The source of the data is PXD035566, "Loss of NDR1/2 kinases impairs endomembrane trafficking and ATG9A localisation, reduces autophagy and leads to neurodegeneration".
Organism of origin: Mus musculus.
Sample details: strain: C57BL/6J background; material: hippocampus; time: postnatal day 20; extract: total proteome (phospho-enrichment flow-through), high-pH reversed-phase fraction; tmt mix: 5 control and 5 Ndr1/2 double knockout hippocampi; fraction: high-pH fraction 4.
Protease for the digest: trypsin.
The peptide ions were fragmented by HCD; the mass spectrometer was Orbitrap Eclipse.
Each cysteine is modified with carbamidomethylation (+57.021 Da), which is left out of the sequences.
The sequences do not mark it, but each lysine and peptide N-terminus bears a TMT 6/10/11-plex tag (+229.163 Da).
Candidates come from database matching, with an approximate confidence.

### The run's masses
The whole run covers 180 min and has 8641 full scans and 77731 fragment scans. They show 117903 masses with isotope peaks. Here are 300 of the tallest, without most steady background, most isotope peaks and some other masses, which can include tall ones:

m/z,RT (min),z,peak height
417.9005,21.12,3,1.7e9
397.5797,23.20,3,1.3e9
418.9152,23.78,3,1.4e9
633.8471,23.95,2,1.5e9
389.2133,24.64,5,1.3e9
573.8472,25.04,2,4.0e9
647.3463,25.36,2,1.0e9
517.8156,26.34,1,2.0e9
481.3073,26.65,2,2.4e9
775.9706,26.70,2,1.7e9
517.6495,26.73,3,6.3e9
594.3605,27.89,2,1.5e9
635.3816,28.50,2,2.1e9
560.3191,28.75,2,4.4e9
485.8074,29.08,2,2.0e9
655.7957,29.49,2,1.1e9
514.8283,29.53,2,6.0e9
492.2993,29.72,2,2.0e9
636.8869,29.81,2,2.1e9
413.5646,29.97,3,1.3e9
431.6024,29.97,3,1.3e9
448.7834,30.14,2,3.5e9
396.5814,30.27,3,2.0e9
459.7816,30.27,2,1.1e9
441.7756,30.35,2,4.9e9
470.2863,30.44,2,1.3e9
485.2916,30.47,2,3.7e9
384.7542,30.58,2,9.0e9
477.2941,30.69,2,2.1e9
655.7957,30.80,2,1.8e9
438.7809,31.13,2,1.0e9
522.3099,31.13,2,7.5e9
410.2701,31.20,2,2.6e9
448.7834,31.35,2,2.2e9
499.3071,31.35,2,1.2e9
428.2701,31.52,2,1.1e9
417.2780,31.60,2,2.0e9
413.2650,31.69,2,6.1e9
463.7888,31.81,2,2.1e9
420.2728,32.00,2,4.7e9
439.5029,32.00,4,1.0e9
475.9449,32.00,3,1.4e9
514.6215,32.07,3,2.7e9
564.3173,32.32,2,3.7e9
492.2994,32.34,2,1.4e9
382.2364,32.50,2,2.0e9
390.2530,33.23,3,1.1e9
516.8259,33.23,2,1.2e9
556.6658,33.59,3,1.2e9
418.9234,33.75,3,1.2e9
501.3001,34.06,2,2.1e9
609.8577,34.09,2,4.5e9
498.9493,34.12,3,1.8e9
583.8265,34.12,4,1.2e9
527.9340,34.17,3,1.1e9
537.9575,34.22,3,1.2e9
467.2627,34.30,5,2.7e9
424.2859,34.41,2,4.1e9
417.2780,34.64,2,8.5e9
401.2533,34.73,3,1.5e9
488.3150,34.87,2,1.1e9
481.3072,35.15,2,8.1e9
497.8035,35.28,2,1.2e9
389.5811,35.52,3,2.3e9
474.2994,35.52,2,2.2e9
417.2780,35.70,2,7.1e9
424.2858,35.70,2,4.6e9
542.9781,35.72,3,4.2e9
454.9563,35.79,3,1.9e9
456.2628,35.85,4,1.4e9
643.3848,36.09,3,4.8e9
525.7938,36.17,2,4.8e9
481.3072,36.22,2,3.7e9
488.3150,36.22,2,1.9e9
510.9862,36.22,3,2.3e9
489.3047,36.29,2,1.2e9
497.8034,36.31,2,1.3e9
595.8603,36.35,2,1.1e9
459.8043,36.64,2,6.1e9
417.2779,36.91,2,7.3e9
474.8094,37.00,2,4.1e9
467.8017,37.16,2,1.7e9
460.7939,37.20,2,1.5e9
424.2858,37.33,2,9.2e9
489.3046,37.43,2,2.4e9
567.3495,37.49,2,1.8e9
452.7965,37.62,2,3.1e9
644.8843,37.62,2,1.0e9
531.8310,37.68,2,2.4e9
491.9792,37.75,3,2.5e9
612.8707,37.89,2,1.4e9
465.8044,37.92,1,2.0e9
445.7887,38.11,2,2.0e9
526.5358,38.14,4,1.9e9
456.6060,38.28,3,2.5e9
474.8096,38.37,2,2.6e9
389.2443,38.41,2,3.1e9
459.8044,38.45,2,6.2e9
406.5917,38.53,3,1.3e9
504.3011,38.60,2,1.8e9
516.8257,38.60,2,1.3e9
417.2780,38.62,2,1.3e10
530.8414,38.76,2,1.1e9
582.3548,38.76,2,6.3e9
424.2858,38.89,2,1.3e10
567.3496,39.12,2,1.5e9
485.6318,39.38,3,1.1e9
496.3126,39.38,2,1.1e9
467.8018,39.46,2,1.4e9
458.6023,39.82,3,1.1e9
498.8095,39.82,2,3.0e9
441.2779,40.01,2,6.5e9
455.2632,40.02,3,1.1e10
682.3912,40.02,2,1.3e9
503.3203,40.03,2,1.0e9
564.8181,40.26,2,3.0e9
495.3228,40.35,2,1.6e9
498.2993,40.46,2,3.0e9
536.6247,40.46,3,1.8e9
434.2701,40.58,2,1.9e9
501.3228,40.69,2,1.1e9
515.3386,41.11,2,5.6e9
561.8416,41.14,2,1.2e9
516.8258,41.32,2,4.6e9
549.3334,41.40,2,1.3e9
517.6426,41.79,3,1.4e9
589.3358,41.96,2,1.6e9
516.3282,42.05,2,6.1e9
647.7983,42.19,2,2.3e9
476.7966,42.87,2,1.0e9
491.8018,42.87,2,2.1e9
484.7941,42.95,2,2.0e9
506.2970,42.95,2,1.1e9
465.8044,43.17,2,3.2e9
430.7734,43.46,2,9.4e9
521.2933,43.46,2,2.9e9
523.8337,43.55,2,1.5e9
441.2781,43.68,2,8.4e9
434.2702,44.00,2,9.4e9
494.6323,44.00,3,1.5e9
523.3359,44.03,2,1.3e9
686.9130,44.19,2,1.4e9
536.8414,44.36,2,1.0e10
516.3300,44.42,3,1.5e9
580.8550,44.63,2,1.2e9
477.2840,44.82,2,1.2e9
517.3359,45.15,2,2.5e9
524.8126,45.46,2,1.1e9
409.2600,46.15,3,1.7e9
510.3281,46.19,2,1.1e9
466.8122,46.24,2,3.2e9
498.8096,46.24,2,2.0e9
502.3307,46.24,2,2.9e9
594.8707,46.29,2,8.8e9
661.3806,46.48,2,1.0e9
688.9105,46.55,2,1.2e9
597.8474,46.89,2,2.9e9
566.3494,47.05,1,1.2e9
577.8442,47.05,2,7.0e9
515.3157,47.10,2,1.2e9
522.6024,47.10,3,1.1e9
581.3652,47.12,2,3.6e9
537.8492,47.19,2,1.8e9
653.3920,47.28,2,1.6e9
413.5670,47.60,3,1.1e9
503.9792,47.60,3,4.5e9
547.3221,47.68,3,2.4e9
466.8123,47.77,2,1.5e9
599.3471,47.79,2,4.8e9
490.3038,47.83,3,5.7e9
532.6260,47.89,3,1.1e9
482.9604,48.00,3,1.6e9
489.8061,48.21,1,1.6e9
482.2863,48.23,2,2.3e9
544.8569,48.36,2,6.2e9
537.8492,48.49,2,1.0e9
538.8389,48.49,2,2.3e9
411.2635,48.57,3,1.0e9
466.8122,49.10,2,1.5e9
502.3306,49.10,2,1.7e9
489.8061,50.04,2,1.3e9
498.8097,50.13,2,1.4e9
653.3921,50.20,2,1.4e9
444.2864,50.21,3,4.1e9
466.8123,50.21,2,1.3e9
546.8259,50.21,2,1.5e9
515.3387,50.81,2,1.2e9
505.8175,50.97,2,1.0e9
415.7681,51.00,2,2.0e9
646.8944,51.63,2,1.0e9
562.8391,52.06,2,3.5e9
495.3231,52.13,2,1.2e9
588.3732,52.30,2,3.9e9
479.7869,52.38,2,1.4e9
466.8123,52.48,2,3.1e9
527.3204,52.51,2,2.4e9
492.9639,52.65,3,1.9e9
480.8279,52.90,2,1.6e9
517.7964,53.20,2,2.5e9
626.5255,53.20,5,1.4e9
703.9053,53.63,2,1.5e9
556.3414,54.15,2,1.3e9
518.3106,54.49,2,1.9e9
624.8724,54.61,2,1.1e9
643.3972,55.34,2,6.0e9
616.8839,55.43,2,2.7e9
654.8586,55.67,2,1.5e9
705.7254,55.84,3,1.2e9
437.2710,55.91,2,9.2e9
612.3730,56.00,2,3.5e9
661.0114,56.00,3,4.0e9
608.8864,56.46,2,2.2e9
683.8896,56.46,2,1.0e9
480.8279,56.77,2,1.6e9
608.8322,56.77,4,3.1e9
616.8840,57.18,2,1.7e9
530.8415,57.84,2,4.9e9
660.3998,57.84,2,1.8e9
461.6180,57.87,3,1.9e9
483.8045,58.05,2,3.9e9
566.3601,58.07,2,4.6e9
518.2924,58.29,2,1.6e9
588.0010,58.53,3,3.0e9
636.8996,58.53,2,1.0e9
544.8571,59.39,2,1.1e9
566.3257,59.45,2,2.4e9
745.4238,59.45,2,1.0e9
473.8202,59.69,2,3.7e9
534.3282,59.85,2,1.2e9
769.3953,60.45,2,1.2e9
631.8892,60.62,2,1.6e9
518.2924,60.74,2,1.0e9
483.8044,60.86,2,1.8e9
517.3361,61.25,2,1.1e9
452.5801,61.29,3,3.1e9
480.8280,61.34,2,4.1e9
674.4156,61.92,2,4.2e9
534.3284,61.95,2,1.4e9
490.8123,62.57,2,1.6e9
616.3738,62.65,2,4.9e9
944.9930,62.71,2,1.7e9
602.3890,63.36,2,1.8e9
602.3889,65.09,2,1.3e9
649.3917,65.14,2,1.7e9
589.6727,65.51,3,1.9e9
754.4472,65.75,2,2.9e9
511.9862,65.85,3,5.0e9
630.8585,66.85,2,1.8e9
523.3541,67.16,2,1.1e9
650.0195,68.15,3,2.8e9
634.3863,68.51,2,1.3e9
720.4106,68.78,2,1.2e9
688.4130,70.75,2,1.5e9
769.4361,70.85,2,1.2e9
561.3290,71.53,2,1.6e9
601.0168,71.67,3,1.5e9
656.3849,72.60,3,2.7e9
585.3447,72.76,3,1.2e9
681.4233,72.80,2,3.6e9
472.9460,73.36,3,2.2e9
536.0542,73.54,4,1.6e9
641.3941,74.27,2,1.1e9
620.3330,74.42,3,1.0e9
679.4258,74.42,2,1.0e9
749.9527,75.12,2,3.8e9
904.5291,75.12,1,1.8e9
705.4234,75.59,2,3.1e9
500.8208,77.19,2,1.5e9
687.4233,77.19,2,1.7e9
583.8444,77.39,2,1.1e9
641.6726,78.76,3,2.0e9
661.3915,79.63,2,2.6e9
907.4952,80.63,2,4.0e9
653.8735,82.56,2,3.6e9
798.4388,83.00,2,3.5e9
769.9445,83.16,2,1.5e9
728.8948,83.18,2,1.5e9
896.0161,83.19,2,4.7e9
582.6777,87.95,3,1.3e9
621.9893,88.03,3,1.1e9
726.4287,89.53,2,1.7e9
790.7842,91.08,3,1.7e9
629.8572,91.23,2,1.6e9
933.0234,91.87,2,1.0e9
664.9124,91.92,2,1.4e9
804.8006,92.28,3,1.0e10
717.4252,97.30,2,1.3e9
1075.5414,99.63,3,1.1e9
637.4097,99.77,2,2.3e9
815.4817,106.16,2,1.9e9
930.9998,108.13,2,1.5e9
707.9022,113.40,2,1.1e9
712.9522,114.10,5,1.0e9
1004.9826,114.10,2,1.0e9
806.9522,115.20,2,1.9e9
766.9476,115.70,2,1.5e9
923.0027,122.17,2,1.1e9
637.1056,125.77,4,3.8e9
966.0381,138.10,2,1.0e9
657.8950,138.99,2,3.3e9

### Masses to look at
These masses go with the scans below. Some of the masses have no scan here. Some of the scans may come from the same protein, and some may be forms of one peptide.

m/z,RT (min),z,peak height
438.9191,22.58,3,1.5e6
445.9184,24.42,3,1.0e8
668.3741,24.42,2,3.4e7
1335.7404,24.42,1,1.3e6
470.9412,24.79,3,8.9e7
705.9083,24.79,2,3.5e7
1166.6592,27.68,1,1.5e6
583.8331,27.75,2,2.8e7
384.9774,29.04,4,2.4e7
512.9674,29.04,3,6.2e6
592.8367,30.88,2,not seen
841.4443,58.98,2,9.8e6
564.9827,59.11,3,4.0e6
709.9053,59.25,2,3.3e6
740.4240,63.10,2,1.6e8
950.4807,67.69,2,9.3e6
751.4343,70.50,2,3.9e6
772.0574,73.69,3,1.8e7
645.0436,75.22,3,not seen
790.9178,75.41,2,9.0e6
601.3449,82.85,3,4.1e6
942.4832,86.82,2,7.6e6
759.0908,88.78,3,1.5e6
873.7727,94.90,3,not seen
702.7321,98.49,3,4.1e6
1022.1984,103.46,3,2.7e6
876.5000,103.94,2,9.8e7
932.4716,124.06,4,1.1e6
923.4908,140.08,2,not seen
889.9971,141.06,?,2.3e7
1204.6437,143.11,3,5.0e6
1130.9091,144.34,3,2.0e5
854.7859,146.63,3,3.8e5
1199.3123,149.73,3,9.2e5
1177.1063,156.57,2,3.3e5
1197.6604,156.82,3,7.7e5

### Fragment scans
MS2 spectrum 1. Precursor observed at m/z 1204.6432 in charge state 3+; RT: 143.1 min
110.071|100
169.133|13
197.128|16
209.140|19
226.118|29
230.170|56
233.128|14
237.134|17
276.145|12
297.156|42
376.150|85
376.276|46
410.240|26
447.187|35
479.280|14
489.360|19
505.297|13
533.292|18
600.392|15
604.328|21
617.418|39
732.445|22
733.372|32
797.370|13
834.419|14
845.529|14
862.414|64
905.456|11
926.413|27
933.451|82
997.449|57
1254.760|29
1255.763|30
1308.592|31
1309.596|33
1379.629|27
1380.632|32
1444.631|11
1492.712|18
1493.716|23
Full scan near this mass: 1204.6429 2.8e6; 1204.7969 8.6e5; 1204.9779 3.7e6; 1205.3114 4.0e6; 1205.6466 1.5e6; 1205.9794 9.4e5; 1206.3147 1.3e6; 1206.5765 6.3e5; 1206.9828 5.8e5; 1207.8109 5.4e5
Sequence: M[Oxidation]GYAEEAPYDAIHVGAAAPVVPQALIDQLK (90%)
Fragment assignments: 376.276 (y1); 489.360 (y2); 617.418 (y3); 732.445 (y4); 845.529 (y5); 1254.760 (y9); 797.370 (b5); 926.413 (b6); 997.449 (b7); 600.392 (y3-NH3); 533.292 (b3-CH4SO); 604.328 (b4-CH4SO); 733.372 (b5-CH4SO); 862.414 (b6-CH4SO); 933.451 (b7-CH4SO); 1308.592 (b10-CH4SO); 1379.629 (b11-CH4SO); 1492.712 (b12-CH4SO); 297.156 (internal PQA); 376.150 (internal PYD); 410.240 (internal PQAL); 447.187 (internal APYD); 110.071 (imm H); 230.170 (cleaved tag); 1255.763 (y9 iso1); 1309.596 (b10-CH4SO iso1); 1380.632 (b11-CH4SO iso1); 1493.716 (b12-CH4SO iso1)

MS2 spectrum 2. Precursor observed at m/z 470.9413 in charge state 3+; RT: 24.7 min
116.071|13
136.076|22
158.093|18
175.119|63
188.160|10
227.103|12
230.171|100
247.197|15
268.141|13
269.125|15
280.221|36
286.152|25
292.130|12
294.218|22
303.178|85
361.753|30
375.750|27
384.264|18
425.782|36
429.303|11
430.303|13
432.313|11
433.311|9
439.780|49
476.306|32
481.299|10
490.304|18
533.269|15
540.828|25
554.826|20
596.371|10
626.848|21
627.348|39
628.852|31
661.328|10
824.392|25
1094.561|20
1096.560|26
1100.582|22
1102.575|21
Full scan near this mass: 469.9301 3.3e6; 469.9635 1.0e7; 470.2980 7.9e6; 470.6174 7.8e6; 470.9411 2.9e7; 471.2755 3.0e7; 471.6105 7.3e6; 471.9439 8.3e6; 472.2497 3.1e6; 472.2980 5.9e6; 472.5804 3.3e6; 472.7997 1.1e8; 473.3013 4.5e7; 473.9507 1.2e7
Sequence: KYQTEQR (99%)
Fragment assignments: 175.119 (y1); 303.178 (y2); 533.269 (y4); 661.328 (y5); 824.392 (y6); 294.218 (b1(2+)); 375.750 (b2(2+)); 439.780 (b3(2+)); 490.304 (b4(2+)); 554.826 (b5(2+)); 158.093 (y1-NH3); 286.152 (y2-NH3); 481.299 (b4-H2O(2+)); 292.130 (internal YQ); 136.076 (imm Y); 230.171 (cleaved tag)

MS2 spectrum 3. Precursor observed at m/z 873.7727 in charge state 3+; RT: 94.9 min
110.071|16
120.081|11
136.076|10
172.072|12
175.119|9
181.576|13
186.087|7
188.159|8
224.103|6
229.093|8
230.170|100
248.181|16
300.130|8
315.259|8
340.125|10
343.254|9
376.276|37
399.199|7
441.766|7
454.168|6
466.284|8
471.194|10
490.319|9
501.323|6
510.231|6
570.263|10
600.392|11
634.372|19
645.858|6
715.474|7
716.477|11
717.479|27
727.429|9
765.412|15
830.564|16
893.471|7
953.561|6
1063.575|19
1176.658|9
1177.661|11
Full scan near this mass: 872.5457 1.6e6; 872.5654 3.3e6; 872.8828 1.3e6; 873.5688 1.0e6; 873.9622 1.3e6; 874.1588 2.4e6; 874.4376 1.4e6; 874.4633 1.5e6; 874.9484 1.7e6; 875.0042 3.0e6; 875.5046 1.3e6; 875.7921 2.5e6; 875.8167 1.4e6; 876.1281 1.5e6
Sequence: LQAAGGPLGDFSSEPLQM[Oxidation]DRER (60%)
Fragment assignments: 175.119 (y1); 343.254 (b1); 727.429 (b6); 315.259 (a1); 120.081 (imm F); 230.170 (cleaved tag)

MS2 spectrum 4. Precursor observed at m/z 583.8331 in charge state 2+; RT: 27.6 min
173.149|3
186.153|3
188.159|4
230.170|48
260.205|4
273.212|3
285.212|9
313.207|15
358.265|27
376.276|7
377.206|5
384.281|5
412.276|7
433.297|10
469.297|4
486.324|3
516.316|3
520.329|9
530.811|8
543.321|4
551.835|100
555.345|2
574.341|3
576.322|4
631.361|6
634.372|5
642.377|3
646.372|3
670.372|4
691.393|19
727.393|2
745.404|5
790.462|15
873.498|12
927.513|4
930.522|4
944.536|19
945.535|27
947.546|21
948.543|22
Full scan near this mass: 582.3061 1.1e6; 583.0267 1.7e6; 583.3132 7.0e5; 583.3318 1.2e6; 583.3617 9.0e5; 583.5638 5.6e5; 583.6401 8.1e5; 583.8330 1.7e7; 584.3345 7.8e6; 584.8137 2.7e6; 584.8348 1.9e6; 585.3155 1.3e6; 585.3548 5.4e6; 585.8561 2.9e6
Sequence: M[Oxidation]VGNSGK (99%)
Fragment assignments: 376.276 (y1); 433.297 (y2); 520.329 (y3); 634.372 (y4); 691.393 (y5); 790.462 (y6); 377.206 (b1); 358.265 (y1-H2O); 412.276 (b2-CH4SO); 469.297 (b3-CH4SO); 670.372 (b5-CH4SO); 727.393 (b6-CH4SO); 551.835 (prec-CH4SO(2+)); 230.170 (cleaved tag)

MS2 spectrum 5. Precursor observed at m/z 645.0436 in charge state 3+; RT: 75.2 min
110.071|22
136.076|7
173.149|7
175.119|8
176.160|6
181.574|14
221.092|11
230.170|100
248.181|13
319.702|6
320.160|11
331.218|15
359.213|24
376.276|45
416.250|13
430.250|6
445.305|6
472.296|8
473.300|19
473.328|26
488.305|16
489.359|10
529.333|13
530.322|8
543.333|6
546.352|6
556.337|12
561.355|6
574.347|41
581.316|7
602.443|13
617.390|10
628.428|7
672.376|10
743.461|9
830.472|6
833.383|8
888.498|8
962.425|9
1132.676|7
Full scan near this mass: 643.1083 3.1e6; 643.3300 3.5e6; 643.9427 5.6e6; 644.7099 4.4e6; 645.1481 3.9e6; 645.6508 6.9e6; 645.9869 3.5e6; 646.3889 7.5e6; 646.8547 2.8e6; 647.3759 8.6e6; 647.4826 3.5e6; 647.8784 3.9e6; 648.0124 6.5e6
Sequence: not identified

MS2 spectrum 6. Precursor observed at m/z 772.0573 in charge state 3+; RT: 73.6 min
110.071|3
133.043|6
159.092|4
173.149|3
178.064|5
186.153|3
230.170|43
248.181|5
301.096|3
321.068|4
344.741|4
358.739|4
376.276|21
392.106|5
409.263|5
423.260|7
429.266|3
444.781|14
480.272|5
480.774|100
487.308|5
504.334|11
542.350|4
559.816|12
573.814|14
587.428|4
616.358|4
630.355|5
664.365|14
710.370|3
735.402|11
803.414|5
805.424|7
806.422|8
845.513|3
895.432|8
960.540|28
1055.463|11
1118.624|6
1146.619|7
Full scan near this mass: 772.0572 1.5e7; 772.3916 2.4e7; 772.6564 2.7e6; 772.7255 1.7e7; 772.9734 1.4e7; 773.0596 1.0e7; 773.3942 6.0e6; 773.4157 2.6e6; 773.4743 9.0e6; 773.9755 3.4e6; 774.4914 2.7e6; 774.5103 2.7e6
Sequence: KEEDWICCACQK (99%)
Fragment assignments: 376.276 (y1); 504.334 (y2); 664.365 (y3); 735.402 (y4); 895.432 (y5); 1055.463 (y6); 587.428 (b1); 358.739 (b2(2+)); 845.513 (b3); 423.260 (b3(2+)); 960.540 (b4); 480.774 (b4(2+)); 1146.619 (b5); 573.814 (b5(2+)); 630.355 (b6(2+)); 710.370 (b7(2+)); 487.308 (y2-NH3); 1118.624 (a5); 321.068 (internal CC); 392.106 (internal CCA); 133.043 (imm C(cam)); 159.092 (imm W); 230.170 (cleaved tag)

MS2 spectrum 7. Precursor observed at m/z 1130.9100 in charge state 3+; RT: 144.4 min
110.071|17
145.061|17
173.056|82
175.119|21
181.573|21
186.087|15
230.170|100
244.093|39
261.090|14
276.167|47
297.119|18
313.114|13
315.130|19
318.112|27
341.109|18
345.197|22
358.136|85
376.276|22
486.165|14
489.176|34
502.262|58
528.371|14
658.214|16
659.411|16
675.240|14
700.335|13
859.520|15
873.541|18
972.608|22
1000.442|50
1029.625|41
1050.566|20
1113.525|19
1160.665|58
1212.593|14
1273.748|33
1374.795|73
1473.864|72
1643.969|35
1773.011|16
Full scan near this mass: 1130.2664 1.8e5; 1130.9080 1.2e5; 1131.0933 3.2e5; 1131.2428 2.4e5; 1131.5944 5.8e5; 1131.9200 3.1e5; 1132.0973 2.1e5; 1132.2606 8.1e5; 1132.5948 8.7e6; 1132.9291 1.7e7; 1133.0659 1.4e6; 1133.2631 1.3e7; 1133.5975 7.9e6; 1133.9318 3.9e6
Sequence: DPEEQGDIVVALYPYDGIHPDDLSFK (90%)
Fragment assignments: 376.276 (y1); 1050.566 (y7); 345.197 (b1); 700.335 (b4); 1000.442 (b7); 1113.525 (b8); 1212.593 (b9); 110.071 (imm H); 230.170 (cleaved tag)

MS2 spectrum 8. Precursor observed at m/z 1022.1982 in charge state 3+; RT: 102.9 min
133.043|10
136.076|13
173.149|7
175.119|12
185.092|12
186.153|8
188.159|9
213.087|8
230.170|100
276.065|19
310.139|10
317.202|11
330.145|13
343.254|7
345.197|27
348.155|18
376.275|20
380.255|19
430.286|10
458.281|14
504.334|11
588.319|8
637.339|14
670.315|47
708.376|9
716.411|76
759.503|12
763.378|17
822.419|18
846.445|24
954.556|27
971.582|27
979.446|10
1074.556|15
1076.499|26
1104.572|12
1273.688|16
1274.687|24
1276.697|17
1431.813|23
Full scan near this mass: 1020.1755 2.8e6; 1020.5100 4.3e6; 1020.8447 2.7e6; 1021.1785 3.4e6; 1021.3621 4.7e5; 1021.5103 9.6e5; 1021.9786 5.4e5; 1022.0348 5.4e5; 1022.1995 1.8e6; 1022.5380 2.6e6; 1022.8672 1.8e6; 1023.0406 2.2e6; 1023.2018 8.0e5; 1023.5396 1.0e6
Sequence: SSSTGNLLDKDDLALPPPDYGTSSR (90%)
Fragment assignments: 175.119 (y1); 670.315 (y6); 979.446 (y9); 1076.499 (y10); 317.202 (b1); 763.378 (b6); 1104.572 (b9); 846.445 (b12(2+)); 310.139 (internal PPD); 588.319 (internal DKD); 136.076 (imm Y); 230.170 (cleaved tag)

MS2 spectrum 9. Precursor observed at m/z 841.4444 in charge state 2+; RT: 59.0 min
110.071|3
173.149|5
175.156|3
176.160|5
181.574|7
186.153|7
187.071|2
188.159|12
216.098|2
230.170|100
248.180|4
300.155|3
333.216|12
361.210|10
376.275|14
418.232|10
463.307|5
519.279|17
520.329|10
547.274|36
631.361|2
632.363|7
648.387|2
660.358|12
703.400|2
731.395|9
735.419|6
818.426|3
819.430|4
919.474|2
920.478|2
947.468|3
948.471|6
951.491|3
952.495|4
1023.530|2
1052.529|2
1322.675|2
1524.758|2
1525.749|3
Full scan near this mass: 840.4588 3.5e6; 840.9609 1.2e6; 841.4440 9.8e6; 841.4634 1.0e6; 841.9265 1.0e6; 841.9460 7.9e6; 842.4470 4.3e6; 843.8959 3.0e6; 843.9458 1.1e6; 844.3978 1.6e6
Sequence: MGELASESQGSK (99%)
Fragment assignments: 376.275 (y1); 463.307 (y2); 520.329 (y3); 648.387 (y4); 735.419 (y5); 951.491 (y7); 361.210 (b1); 418.232 (b2); 547.274 (b3); 660.358 (b4); 731.395 (b5); 818.426 (b6); 947.468 (b7); 631.361 (y4-NH3); 333.216 (a1); 519.279 (a3); 632.363 (a4); 703.400 (a5); 919.474 (a7); 187.071 (internal GE); 216.098 (internal SQ); 300.155 (internal GEL); 230.170 (cleaved tag); 920.478 (a7 iso1)

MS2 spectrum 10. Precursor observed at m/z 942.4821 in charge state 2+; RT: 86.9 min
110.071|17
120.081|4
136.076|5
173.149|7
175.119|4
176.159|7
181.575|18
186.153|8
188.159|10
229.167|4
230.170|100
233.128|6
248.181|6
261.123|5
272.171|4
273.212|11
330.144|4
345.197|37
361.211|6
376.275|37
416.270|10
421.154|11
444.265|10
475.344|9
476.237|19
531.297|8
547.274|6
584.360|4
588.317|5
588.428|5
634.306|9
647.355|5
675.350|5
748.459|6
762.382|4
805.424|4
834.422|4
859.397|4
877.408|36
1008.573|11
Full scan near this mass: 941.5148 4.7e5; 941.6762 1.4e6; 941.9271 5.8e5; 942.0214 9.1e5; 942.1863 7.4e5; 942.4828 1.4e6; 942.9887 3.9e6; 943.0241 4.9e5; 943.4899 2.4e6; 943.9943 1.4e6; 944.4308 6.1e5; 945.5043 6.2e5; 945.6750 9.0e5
Sequence: MDASLSTLGNCEK (99%)
Fragment assignments: 376.275 (y1); 762.382 (y12(2+)); 361.211 (b1); 476.237 (b2); 547.274 (b3); 634.306 (b4); 834.422 (b6); 230.170 (cleaved tag)
Likely also present: DVSGSSDPYCLVK, 2+, precursor 942.99. Ions: 444.265 (b2); 475.344 (y2); 531.297 (b3); 588.317 (b4); 588.428 (y3); 675.350 (b5); 748.459 (y4); 877.408 (b7); 1008.573 (y6)

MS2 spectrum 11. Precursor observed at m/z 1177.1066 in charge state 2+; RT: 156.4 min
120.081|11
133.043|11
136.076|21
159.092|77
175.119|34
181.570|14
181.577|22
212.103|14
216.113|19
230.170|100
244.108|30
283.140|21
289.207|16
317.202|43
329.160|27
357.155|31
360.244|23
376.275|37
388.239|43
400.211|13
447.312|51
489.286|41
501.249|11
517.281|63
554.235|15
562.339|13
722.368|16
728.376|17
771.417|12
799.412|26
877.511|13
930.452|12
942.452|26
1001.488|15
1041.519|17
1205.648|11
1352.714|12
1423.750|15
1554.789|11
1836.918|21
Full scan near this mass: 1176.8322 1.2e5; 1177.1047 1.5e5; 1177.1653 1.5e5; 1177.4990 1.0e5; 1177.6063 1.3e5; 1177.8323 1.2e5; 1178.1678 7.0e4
Sequence: SAEPNAMAFAAGETFLVLER (99%)
Fragment assignments: 175.119 (y1); 877.511 (y7); 1205.648 (y11); 1352.714 (y12); 1423.750 (y13); 1554.789 (y14); 1836.918 (y17); 317.202 (b1); 388.239 (b2); 517.281 (b3); 728.376 (b5); 799.412 (b6); 930.452 (b7); 1001.488 (b8); 289.207 (a1); 360.244 (a2); 489.286 (a3); 771.417 (a6); 212.103 (internal PN); 283.140 (internal PNA); 120.081 (imm F); 230.170 (cleaved tag)

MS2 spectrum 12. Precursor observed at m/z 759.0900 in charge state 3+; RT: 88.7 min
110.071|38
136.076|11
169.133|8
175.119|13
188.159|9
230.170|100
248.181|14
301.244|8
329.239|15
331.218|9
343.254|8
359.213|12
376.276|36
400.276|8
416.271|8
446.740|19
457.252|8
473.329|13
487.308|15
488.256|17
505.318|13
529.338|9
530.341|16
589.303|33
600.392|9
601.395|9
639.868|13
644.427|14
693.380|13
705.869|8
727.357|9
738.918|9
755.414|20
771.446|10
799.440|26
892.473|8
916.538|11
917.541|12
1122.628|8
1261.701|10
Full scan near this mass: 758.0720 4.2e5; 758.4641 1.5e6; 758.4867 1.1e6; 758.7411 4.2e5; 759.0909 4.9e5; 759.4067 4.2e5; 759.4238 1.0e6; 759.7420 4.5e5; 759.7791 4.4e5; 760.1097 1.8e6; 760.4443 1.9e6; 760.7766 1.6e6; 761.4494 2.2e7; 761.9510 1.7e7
Sequence: EETPIPTPGSITIPRPQGR (90%)
Fragment assignments: 175.119 (y1); 457.252 (y4); 639.868 (y12(2+)); 738.918 (y14(2+)); 359.213 (b1); 488.256 (b2); 589.303 (b3); 799.440 (b5); 693.380 (y6-NH3); 1261.701 (y12-NH3); 331.218 (a1); 771.446 (a5); 230.170 (cleaved tag)

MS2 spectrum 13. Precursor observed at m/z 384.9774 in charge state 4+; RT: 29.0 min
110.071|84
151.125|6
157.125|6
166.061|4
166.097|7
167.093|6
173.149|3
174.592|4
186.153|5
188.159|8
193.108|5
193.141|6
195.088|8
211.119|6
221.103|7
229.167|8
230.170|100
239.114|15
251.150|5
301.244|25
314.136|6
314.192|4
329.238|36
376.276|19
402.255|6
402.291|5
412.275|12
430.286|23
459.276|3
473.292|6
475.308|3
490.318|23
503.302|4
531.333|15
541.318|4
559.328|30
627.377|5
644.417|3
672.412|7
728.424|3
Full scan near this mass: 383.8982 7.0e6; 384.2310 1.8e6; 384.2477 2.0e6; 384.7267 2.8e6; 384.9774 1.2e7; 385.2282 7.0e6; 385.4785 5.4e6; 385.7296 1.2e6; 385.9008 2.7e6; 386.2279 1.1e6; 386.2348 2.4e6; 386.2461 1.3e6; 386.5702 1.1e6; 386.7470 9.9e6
Sequence: VTEIHTHNK (99%)
Fragment assignments: 376.276 (y1); 490.318 (y2); 627.377 (y3); 314.192 (y3(2+)); 728.424 (y4); 329.238 (b1); 430.286 (b2); 559.328 (b3); 672.412 (b4); 473.292 (y2-NH3); 412.275 (b2-H2O); 541.318 (b3-H2O); 301.244 (a1); 402.291 (a2); 531.333 (a3); 644.417 (a4); 211.119 (internal HT-CO); 221.103 (internal HT-H2O); 239.114 (internal HT); 251.150 (internal IH); 110.071 (imm H); 230.170 (cleaved tag)

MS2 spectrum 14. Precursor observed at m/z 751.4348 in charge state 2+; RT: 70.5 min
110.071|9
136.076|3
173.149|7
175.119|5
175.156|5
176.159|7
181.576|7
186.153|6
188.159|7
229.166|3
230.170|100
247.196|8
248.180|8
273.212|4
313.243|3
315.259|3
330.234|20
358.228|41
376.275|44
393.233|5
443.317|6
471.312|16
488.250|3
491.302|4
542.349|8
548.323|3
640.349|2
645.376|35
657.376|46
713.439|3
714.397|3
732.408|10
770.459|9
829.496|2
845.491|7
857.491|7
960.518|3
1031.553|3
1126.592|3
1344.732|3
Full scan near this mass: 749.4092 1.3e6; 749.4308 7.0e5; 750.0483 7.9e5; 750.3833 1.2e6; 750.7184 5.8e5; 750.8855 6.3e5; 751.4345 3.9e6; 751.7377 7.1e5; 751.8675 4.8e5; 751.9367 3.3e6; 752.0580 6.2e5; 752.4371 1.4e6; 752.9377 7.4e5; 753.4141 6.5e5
Sequence: QIADLSPGDK (99%)
Fragment assignments: 376.275 (y1); 491.302 (y2); 548.323 (y3); 645.376 (y4); 732.408 (y5); 845.491 (y6); 960.518 (y7); 1031.553 (y8); 358.228 (b1); 471.312 (b2); 542.349 (b3); 657.376 (b4); 770.459 (b5); 857.491 (b6); 1126.592 (b9); 714.397 (y5-H2O); 640.349 (b4-NH3); 330.234 (a1); 443.317 (a2); 829.496 (a6); 230.170 (cleaved tag)

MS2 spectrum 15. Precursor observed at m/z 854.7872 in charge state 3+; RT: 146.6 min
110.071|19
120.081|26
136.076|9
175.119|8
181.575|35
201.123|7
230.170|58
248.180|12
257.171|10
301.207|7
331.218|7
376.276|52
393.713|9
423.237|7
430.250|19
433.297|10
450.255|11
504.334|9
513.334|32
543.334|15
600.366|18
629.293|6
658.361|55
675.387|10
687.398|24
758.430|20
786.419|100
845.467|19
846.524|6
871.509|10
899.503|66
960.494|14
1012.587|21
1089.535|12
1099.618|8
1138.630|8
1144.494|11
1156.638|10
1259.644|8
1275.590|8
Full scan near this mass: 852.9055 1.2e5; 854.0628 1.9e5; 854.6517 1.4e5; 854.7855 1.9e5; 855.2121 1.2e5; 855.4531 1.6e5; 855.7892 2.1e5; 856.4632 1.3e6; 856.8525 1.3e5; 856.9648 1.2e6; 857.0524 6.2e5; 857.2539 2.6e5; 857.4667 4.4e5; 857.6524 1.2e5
Sequence: AELDQLLSGFGLEDSASSHK (99%)
Fragment assignments: 376.276 (y1); 513.334 (y2); 257.171 (y2(2+)); 600.366 (y3); 687.398 (y4); 758.430 (y5); 845.467 (y6); 423.237 (y6(2+)); 960.494 (y7); 1089.535 (y8); 1259.644 (y10); 301.207 (b1); 430.250 (b2); 543.334 (b3); 658.361 (b4); 786.419 (b5); 899.503 (b6); 1012.587 (b7); 1099.618 (b8); 1156.638 (b9); 1138.630 (b9-H2O); 871.509 (a6); 201.123 (internal LS); 110.071 (imm H); 120.081 (imm F); 230.170 (cleaved tag)

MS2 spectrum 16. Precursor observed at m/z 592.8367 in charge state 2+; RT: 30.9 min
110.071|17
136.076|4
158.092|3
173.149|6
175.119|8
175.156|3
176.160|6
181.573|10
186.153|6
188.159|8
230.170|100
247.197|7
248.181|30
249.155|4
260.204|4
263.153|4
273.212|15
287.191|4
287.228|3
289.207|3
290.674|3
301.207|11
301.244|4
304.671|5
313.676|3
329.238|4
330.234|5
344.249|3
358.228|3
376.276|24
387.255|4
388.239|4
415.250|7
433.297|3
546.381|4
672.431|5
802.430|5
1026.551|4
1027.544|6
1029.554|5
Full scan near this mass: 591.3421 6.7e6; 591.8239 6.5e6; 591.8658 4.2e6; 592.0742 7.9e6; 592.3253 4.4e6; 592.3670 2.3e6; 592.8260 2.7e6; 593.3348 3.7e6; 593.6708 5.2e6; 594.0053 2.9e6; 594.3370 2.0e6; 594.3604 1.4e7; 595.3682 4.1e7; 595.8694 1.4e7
Sequence: GAGSSGYK (90%)
Fragment assignments: 376.276 (y1); 287.191 (b1); 358.228 (b2); 415.250 (b3); 330.234 (a2); 387.255 (a3); 136.076 (imm Y); 230.170 (cleaved tag)

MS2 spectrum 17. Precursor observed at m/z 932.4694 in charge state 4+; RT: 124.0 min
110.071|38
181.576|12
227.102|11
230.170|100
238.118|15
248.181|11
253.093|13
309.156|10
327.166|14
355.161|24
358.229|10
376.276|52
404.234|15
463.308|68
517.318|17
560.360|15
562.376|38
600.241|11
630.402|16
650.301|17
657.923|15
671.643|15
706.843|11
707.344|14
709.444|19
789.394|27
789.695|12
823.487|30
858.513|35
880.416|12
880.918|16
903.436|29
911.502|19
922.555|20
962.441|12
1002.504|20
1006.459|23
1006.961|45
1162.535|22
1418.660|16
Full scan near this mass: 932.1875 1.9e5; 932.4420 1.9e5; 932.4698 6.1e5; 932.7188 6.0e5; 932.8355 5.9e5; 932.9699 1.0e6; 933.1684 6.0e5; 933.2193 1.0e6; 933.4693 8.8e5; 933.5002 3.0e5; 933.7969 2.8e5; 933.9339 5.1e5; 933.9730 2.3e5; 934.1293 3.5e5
Sequence: QGSATDNVCHLFAEHDPEQPASAIVNFVSK (99%)
Fragment assignments: 376.276 (y1); 463.308 (y2); 562.376 (y3); 709.444 (y4); 823.487 (y5); 922.555 (y6); 358.229 (b1); 789.394 (b6); 903.436 (b7); 1002.504 (b8); 1162.535 (b9); 650.301 (b10(2+)); 706.843 (b11(2+)); 880.416 (b14(2+)); 1006.459 (b16(2+)); 227.102 (internal PE); 253.093 (internal HD); 327.166 (internal PASA); 355.161 (internal PEQ); 110.071 (imm H); 230.170 (cleaved tag); 707.344 (b11(2+) iso1); 880.918 (b14(2+) iso1); 1006.961 (b16(2+) iso1)

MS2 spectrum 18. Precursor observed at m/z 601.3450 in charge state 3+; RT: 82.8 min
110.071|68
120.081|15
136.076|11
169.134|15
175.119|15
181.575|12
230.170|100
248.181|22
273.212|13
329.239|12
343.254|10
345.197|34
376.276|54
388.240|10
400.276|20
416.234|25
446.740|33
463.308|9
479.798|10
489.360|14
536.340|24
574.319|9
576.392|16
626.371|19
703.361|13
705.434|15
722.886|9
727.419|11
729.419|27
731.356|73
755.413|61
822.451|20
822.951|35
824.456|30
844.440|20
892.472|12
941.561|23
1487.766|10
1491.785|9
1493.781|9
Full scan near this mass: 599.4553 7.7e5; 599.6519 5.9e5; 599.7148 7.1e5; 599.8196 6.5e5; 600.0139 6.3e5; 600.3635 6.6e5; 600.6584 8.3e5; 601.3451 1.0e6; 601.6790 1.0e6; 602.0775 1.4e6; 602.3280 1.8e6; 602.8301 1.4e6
Sequence: DAWEIPRESIK (99%)
Fragment assignments: 376.276 (y1); 489.360 (y2); 576.392 (y3); 705.434 (y4); 479.798 (y6(2+)); 536.340 (y7(2+)); 729.419 (y10(2+)); 345.197 (b1); 416.234 (b2); 731.356 (b4); 844.440 (b5); 941.561 (y6-NH3); 388.240 (a2); 574.319 (a3); 703.361 (a4); 230.170 (cleaved tag)

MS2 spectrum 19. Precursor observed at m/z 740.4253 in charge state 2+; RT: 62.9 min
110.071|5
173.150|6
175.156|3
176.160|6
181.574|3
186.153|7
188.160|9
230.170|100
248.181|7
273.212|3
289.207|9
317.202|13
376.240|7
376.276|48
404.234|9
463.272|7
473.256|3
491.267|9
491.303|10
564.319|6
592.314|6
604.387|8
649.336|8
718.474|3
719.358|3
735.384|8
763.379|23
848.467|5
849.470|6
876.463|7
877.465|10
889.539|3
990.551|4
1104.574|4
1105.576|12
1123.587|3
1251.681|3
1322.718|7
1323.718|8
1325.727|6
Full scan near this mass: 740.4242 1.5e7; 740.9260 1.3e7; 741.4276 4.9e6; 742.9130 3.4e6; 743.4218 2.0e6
Relative to scan 8, the neutral mass is about 1584.74 Da lighter. Recurring here: scan 8's b1, b6 and b9.
Sequence: SSSTGNLLDK (99%)
Fragment assignments: 376.276 (y1); 491.303 (y2); 604.387 (y3); 317.202 (b1); 404.234 (b2); 491.267 (b3); 592.314 (b4); 649.336 (b5); 763.379 (b6); 876.463 (b7); 1104.574 (b9); 473.256 (b3-H2O); 289.207 (a1); 376.240 (a2); 463.272 (a3); 564.319 (a4); 735.384 (a6); 848.467 (a7); 230.170 (cleaved tag)

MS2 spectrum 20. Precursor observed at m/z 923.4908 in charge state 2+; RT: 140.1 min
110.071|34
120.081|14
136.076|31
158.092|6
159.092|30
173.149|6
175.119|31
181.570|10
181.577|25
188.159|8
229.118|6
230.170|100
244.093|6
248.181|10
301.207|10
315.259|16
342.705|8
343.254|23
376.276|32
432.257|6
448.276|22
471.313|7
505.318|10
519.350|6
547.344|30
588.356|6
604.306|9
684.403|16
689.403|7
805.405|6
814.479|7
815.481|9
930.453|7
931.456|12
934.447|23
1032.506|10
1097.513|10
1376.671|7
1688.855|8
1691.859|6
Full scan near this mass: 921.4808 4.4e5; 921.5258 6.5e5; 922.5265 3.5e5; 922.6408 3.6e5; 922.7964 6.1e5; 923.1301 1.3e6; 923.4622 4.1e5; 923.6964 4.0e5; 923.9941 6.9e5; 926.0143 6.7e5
Sequence: LQGMEQDVLQAIDR via the M+1 peak (80%)
Fragment assignments: 175.119 (y1); 814.479 (y7); 343.254 (b1); 471.313 (b2); 158.092 (y1-NH3); 315.259 (a1); 230.170 (cleaved tag); 815.481 (y7 iso1)

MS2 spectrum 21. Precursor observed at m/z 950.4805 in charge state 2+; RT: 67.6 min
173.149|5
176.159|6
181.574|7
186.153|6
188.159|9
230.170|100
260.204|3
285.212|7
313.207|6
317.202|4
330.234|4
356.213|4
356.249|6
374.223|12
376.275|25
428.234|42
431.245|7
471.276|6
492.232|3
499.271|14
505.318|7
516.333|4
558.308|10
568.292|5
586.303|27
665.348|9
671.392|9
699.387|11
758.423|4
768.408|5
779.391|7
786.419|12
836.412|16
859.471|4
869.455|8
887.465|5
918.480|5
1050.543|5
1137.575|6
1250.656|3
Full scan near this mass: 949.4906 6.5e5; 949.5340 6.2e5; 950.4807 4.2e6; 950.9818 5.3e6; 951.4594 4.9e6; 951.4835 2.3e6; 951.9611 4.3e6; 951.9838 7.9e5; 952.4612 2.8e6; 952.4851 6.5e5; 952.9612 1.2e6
Sequence: M[Oxidation]DASLSTLGNCEK (99%)
Fragment assignments: 376.275 (y1); 505.318 (y2); 665.348 (y3); 779.391 (y4); 836.412 (y5); 1050.543 (y7); 1137.575 (y8); 1250.656 (y9); 492.232 (b2); 428.234 (b2-CH4SO); 499.271 (b3-CH4SO); 586.303 (b4-CH4SO); 699.387 (b5-CH4SO); 786.419 (b6-CH4SO); 887.465 (b7-CH4SO); 918.480 (prec-CH4SO(2+)); 230.170 (cleaved tag)

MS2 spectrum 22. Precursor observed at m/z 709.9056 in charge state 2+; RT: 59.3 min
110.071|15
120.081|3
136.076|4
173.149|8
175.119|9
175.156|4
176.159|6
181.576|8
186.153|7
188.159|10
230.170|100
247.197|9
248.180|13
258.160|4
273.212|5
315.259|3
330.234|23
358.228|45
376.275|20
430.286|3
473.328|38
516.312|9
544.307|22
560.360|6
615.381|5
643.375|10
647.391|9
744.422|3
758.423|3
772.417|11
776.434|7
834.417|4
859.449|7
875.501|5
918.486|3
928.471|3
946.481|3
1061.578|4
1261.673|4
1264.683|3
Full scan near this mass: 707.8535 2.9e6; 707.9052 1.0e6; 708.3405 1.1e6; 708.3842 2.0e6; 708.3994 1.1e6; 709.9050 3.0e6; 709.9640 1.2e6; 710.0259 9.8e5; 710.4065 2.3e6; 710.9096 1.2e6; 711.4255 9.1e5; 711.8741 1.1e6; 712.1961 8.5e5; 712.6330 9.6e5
Sequence: QWVESSPK (99%)
Fragment assignments: 376.275 (y1); 473.328 (y2); 560.360 (y3); 647.391 (y4); 776.434 (y5); 875.501 (y6); 1061.578 (y7); 358.228 (b1); 544.307 (b2); 643.375 (b3); 772.417 (b4); 859.449 (b5); 946.481 (b6); 758.423 (y5-H2O); 928.471 (b6-H2O); 330.234 (a1); 516.312 (a2); 615.381 (a3); 744.422 (a4); 918.486 (a6); 230.170 (cleaved tag)

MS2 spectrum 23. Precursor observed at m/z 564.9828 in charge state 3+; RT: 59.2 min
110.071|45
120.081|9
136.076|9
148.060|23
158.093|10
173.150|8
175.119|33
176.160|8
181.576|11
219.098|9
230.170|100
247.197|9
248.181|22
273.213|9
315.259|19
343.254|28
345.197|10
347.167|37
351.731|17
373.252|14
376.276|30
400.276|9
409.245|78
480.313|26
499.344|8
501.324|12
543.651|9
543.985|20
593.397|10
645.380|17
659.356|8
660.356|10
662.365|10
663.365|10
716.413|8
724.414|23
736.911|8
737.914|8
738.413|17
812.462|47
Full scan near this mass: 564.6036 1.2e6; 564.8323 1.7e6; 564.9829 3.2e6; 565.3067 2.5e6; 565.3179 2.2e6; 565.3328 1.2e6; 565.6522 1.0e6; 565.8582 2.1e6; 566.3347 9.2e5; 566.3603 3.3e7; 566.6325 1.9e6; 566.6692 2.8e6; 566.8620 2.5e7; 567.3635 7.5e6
Sequence: KDDPM[Oxidation]LLSSGR (90%)
Fragment assignments: 175.119 (y1); 351.731 (b2(2+)); 409.245 (b3(2+)); 158.093 (y1-NH3); 812.462 (y8-CH4SO); 543.651 (prec-CH4SO(3+)); 230.170 (cleaved tag)

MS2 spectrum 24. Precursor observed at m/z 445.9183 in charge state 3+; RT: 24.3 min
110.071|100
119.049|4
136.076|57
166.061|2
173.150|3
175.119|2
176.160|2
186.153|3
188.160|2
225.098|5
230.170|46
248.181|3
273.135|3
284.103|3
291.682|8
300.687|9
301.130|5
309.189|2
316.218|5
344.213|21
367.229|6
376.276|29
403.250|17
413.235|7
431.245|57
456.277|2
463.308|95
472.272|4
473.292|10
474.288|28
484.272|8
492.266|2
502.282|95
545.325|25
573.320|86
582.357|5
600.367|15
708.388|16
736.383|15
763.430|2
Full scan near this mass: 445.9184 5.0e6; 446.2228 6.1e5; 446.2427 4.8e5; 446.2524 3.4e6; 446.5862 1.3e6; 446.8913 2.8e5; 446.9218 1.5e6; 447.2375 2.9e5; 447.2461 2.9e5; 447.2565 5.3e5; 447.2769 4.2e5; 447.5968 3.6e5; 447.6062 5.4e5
Sequence: NSAAYHSK (99%)
Fragment assignments: 376.276 (y1); 463.308 (y2); 600.367 (y3); 300.687 (y3(2+)); 763.430 (y4); 344.213 (b1); 431.245 (b2); 502.282 (b3); 573.320 (b4); 736.383 (b5); 582.357 (y3-H2O); 291.682 (y3-H2O(2+)); 413.235 (b2-H2O); 484.272 (b3-H2O); 316.218 (a1); 403.250 (a2); 474.288 (a3); 545.325 (a4); 708.388 (a5); 225.098 (internal HS); 273.135 (internal YH-CO); 301.130 (internal YH); 110.071 (imm H); 136.076 (imm Y); 230.170 (cleaved tag)

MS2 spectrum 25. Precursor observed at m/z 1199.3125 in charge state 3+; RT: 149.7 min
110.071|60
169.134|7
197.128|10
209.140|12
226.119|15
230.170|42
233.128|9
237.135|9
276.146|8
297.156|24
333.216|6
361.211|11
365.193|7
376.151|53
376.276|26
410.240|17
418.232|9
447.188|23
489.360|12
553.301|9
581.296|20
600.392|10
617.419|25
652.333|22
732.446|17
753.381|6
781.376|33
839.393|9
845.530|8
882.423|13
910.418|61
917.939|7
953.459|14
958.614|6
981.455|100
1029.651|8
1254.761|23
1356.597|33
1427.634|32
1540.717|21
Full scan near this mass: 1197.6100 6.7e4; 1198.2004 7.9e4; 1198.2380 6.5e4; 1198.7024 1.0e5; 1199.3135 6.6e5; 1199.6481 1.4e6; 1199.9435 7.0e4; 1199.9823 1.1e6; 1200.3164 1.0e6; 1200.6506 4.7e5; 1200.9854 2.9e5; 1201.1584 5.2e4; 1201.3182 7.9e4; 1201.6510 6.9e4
Against scan 1, this peptide measures about 15.99 Da lighter. Shared peaks include that scan's y1, y2, y3, y4, y5 and y9. Shifted by that mass: that scan's b5 to 781.376, b6 to 910.418, b7 to 981.455.
Sequence: MGYAEEAPYDAIHVGAAAPVVPQALIDQLK (99%)
Fragment assignments: 376.276 (y1); 489.360 (y2); 617.419 (y3); 732.446 (y4); 845.530 (y5); 958.614 (y6); 1029.651 (y7); 1254.761 (y9); 361.211 (b1); 418.232 (b2); 581.296 (b3); 652.333 (b4); 781.376 (b5); 910.418 (b6); 981.455 (b7); 1356.597 (b10); 1427.634 (b11); 1540.717 (b12); 839.393 (b13(2+)); 600.392 (y3-NH3); 333.216 (a1); 553.301 (a3); 753.381 (a5); 882.423 (a6); 953.459 (a7); 169.134 (internal PV-CO); 197.128 (internal PV); 209.140 (internal HV-CO); 226.119 (internal PQ); 237.135 (internal HV); 297.156 (internal PQA); 365.193 (internal HVGA); 376.151 (internal PYD); 410.240 (internal PQAL); 447.188 (internal APYD); 110.071 (imm H); 230.170 (cleaved tag)

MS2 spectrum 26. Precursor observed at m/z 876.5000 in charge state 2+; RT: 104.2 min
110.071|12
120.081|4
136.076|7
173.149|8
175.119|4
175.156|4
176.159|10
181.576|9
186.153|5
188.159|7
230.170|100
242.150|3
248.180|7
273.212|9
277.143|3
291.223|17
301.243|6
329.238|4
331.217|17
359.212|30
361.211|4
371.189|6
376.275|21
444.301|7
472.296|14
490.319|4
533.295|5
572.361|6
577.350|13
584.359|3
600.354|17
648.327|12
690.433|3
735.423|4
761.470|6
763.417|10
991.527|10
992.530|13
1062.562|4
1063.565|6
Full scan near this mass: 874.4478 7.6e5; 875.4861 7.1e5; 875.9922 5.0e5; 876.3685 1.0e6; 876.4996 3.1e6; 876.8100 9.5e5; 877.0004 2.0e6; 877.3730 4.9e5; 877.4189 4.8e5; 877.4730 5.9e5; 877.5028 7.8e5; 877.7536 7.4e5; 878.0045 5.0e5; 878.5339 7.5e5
Sequence: ELQYIDAISNK (99%)
Fragment assignments: 376.275 (y1); 490.319 (y2); 577.350 (y3); 690.433 (y4); 761.470 (y5); 359.212 (b1); 472.296 (b2); 600.354 (b3); 763.417 (b4); 991.527 (b6); 1062.562 (b7); 331.217 (a1); 444.301 (a2); 572.361 (a3); 735.423 (a4); 136.076 (imm Y); 230.170 (cleaved tag)

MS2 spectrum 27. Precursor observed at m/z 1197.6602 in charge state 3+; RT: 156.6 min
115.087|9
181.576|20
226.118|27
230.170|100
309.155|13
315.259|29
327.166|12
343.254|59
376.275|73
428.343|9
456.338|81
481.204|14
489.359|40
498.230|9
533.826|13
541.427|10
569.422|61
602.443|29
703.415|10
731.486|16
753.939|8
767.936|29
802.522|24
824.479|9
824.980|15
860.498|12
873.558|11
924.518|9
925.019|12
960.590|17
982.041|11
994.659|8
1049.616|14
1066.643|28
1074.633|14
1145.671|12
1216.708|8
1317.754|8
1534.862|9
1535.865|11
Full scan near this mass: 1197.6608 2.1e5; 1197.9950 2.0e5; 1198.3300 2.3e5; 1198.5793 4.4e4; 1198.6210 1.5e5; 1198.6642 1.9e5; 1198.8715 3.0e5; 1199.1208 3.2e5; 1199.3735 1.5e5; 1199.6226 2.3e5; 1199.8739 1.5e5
Sequence: LLIPERDPLEEIAENSPQTAANSAAELLK (99%)
Fragment assignments: 376.275 (y1); 489.359 (y2); 602.443 (y3); 731.486 (y4); 802.522 (y5); 873.558 (y6); 960.590 (y7); 1074.633 (y8); 1145.671 (y9); 1216.708 (y10); 1317.754 (y11); 343.254 (b1); 456.338 (b2); 569.422 (b3); 1066.643 (b7); 533.826 (b7(2+)); 703.415 (b10(2+)); 1534.862 (b11); 767.936 (b11(2+)); 824.479 (b12(2+)); 924.518 (b14(2+)); 1049.616 (b7-NH3); 315.259 (a1); 428.343 (a2); 541.427 (a3); 226.118 (internal PQ); 309.155 (internal PQT-H2O); 327.166 (internal PQT); 498.230 (internal PERD); 230.170 (cleaved tag); 824.980 (b12(2+) iso1); 925.019 (b14(2+) iso1); 1535.865 (b11 iso1)

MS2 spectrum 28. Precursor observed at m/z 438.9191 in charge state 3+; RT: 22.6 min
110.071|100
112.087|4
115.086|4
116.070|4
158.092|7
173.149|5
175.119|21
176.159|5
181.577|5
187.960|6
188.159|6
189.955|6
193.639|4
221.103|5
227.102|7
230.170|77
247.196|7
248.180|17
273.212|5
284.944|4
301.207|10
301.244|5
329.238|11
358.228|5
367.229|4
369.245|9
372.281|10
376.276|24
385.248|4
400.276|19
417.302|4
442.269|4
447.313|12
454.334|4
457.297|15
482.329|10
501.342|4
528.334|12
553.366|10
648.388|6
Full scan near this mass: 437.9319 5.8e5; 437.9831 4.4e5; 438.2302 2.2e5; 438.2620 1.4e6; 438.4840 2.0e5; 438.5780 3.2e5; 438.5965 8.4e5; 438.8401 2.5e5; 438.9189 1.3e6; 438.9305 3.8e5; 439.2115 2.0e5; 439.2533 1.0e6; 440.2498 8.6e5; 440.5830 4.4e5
Sequence: RLAAQNQER (90%)
Fragment assignments: 175.119 (y1); 193.639 (b1(2+)); 385.248 (b5(2+)); 442.269 (b6(2+)); 158.092 (y1-NH3); 482.329 (b2-NH3); 553.366 (b3-NH3); 112.087 (imm R-NH3); 230.170 (cleaved tag)

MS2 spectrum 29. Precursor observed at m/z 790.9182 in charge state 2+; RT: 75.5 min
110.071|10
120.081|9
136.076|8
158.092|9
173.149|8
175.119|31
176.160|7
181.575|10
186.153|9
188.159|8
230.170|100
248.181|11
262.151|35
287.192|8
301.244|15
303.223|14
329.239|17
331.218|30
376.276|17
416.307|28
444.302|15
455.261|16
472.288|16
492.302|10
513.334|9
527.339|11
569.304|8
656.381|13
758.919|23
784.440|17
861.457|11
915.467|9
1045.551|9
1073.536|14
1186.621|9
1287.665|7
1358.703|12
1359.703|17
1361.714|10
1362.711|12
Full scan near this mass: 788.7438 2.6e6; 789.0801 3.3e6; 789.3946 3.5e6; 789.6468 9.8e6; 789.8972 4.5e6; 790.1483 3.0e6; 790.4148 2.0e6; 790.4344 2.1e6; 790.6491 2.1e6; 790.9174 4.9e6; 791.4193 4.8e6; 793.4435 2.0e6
Sequence: TIM[Oxidation]EQFNPSLR (99%)
Fragment assignments: 175.119 (y1); 472.288 (y4); 861.457 (y7); 331.218 (b1); 444.302 (b2); 158.092 (y1-NH3); 455.261 (y4-NH3); 569.304 (y5-NH3); 1073.536 (y9-CH4SO); 1186.621 (y10-CH4SO); 527.339 (b3-CH4SO); 656.381 (b4-CH4SO); 784.440 (b5-CH4SO); 1045.551 (b7-CH4SO); 303.223 (a1); 416.307 (a2); 758.919 (prec-CH4SO(2+)); 120.081 (imm F); 230.170 (cleaved tag)

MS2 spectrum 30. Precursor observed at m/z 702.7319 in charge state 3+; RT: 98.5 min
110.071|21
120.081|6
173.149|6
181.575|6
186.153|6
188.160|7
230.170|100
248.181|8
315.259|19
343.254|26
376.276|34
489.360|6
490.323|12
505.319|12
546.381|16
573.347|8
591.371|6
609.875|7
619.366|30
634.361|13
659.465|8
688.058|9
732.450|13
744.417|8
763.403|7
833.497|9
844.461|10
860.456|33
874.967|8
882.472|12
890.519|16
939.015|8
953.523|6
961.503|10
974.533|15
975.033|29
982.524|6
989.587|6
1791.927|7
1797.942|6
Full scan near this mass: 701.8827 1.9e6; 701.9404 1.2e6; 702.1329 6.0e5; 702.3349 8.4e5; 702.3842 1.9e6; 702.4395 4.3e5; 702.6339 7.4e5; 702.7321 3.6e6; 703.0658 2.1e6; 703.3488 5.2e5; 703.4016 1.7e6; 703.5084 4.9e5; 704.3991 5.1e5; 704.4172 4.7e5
Sequence: LFELTGVRTPEEEK (99%)
Fragment assignments: 376.276 (y1); 505.319 (y2); 634.361 (y3); 763.403 (y4); 860.456 (y5); 961.503 (y6); 744.417 (y11(2+)); 882.472 (y13(2+)); 343.254 (b1); 490.323 (b2); 619.366 (b3); 732.450 (b4); 833.497 (b5); 890.519 (b6); 989.587 (b7); 573.347 (b8(2+)); 315.259 (a1); 591.371 (a3); 120.081 (imm F); 230.170 (cleaved tag)

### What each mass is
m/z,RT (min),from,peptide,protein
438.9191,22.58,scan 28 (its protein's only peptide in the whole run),RLAAQNQER,Arpp21 (rests on one peptide)
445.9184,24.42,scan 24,NSAAYHSK,Baiap2
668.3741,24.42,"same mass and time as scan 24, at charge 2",NSAAYHSK,Baiap2
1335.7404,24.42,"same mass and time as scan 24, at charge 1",NSAAYHSK,Baiap2
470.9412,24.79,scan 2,KYQTEQR,Baiap2
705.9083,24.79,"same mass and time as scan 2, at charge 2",KYQTEQR,Baiap2
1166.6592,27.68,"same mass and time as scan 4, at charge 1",M[Oxidation]VGNSGK,Pcmt1
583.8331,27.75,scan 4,M[Oxidation]VGNSGK,Pcmt1
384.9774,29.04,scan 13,VTEIHTHNK,Tnfaip8l3
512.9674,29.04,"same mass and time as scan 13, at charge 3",VTEIHTHNK,Tnfaip8l3
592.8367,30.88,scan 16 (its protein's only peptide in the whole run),GAGSSGYK,Foxk2 (rests on one peptide)
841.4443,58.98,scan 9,MGELASESQGSK,Baiap2
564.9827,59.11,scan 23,KDDPM[Oxidation]LLSSGR,Pcmt1
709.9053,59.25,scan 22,QWVESSPK,Tns3
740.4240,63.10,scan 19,SSSTGNLLDK,Baiap2
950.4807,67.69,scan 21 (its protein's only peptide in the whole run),M[Oxidation]DASLSTLGNCEK,Dnal1 (rests on one peptide)
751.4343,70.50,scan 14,QIADLSPGDK,Nckipsd
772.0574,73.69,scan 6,KEEDWICCACQK,Mobp
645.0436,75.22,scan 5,no label,-
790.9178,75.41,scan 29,TIM[Oxidation]EQFNPSLR,Baiap2
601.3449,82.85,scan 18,DAWEIPRESIK,Lyn
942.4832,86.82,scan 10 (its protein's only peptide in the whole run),MDASLSTLGNCEK,Dnal1 (rests on one peptide)
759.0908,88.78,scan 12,EETPIPTPGSITIPRPQGR,Dennd1a
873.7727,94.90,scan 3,LQAAGGPLGDFSSEPLQM[Oxidation]DRER (uncertain),"Dennd1a, if the peptide is right"
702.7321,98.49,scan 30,LFELTGVRTPEEEK,Lman2l
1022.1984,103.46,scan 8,SSSTGNLLDKDDLALPPPDYGTSSR,Baiap2
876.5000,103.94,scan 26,ELQYIDAISNK,Baiap2
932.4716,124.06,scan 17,QGSATDNVCHLFAEHDPEQPASAIVNFVSK,Tns3
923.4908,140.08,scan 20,LQGMEQDVLQAIDR via the M+1 peak (uncertain),"Nckipsd, if the peptide is right"
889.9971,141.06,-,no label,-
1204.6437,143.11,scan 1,M[Oxidation]GYAEEAPYDAIHVGAAAPVVPQALIDQLK,Pcmt1
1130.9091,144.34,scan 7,DPEEQGDIVVALYPYDGIHPDDLSFK,Lyn
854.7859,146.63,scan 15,AELDQLLSGFGLEDSASSHK,Tns3
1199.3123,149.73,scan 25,MGYAEEAPYDAIHVGAAAPVVPQALIDQLK,Pcmt1
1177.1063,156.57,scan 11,SAEPNAMAFAAGETFLVLER,Nckipsd
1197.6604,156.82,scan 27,LLIPERDPLEEIAENSPQTAANSAAELLK,Tns3

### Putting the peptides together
- Scans 1, 4, 23 and 25: 3 peptides of Protein-L-isoaspartate(D-aspartate) O-methyltransferase (Pcmt1, P23506). These scans cover residues 99-105, 125-135 and 145-174 of its 227 residues.
- Scans 2, 8, 9, 19, 24, 26 and 29: 7 peptides of BAR/IMD domain-containing adapter protein 2 (Baiap2, Q8BKX1). These scans cover residues 19-29, 59-70, 122-128, 161-171, 207-214 and 453-477 of its 535 residues.
- Scans 7 and 18: 2 peptides of Tyrosine-protein kinase Lyn (Lyn, P25911). These scans cover residues 60-85 and 238-248 of its 512 residues.
- Scans 11 and 14: 2 peptides of NCK-interacting protein with SH3 domain (Nckipsd, Q9ESJ4). These scans cover residues 10-29 and 638-647 of its 714 residues. Scan 20 may belong here too.
- Scans 15, 17, 22 and 27: 4 peptides of Tensin-3 (Tns3, Q5SSZ5). These scans cover residues 423-442, 941-948, 1273-1301 and 1402-1431 of its 1440 residues.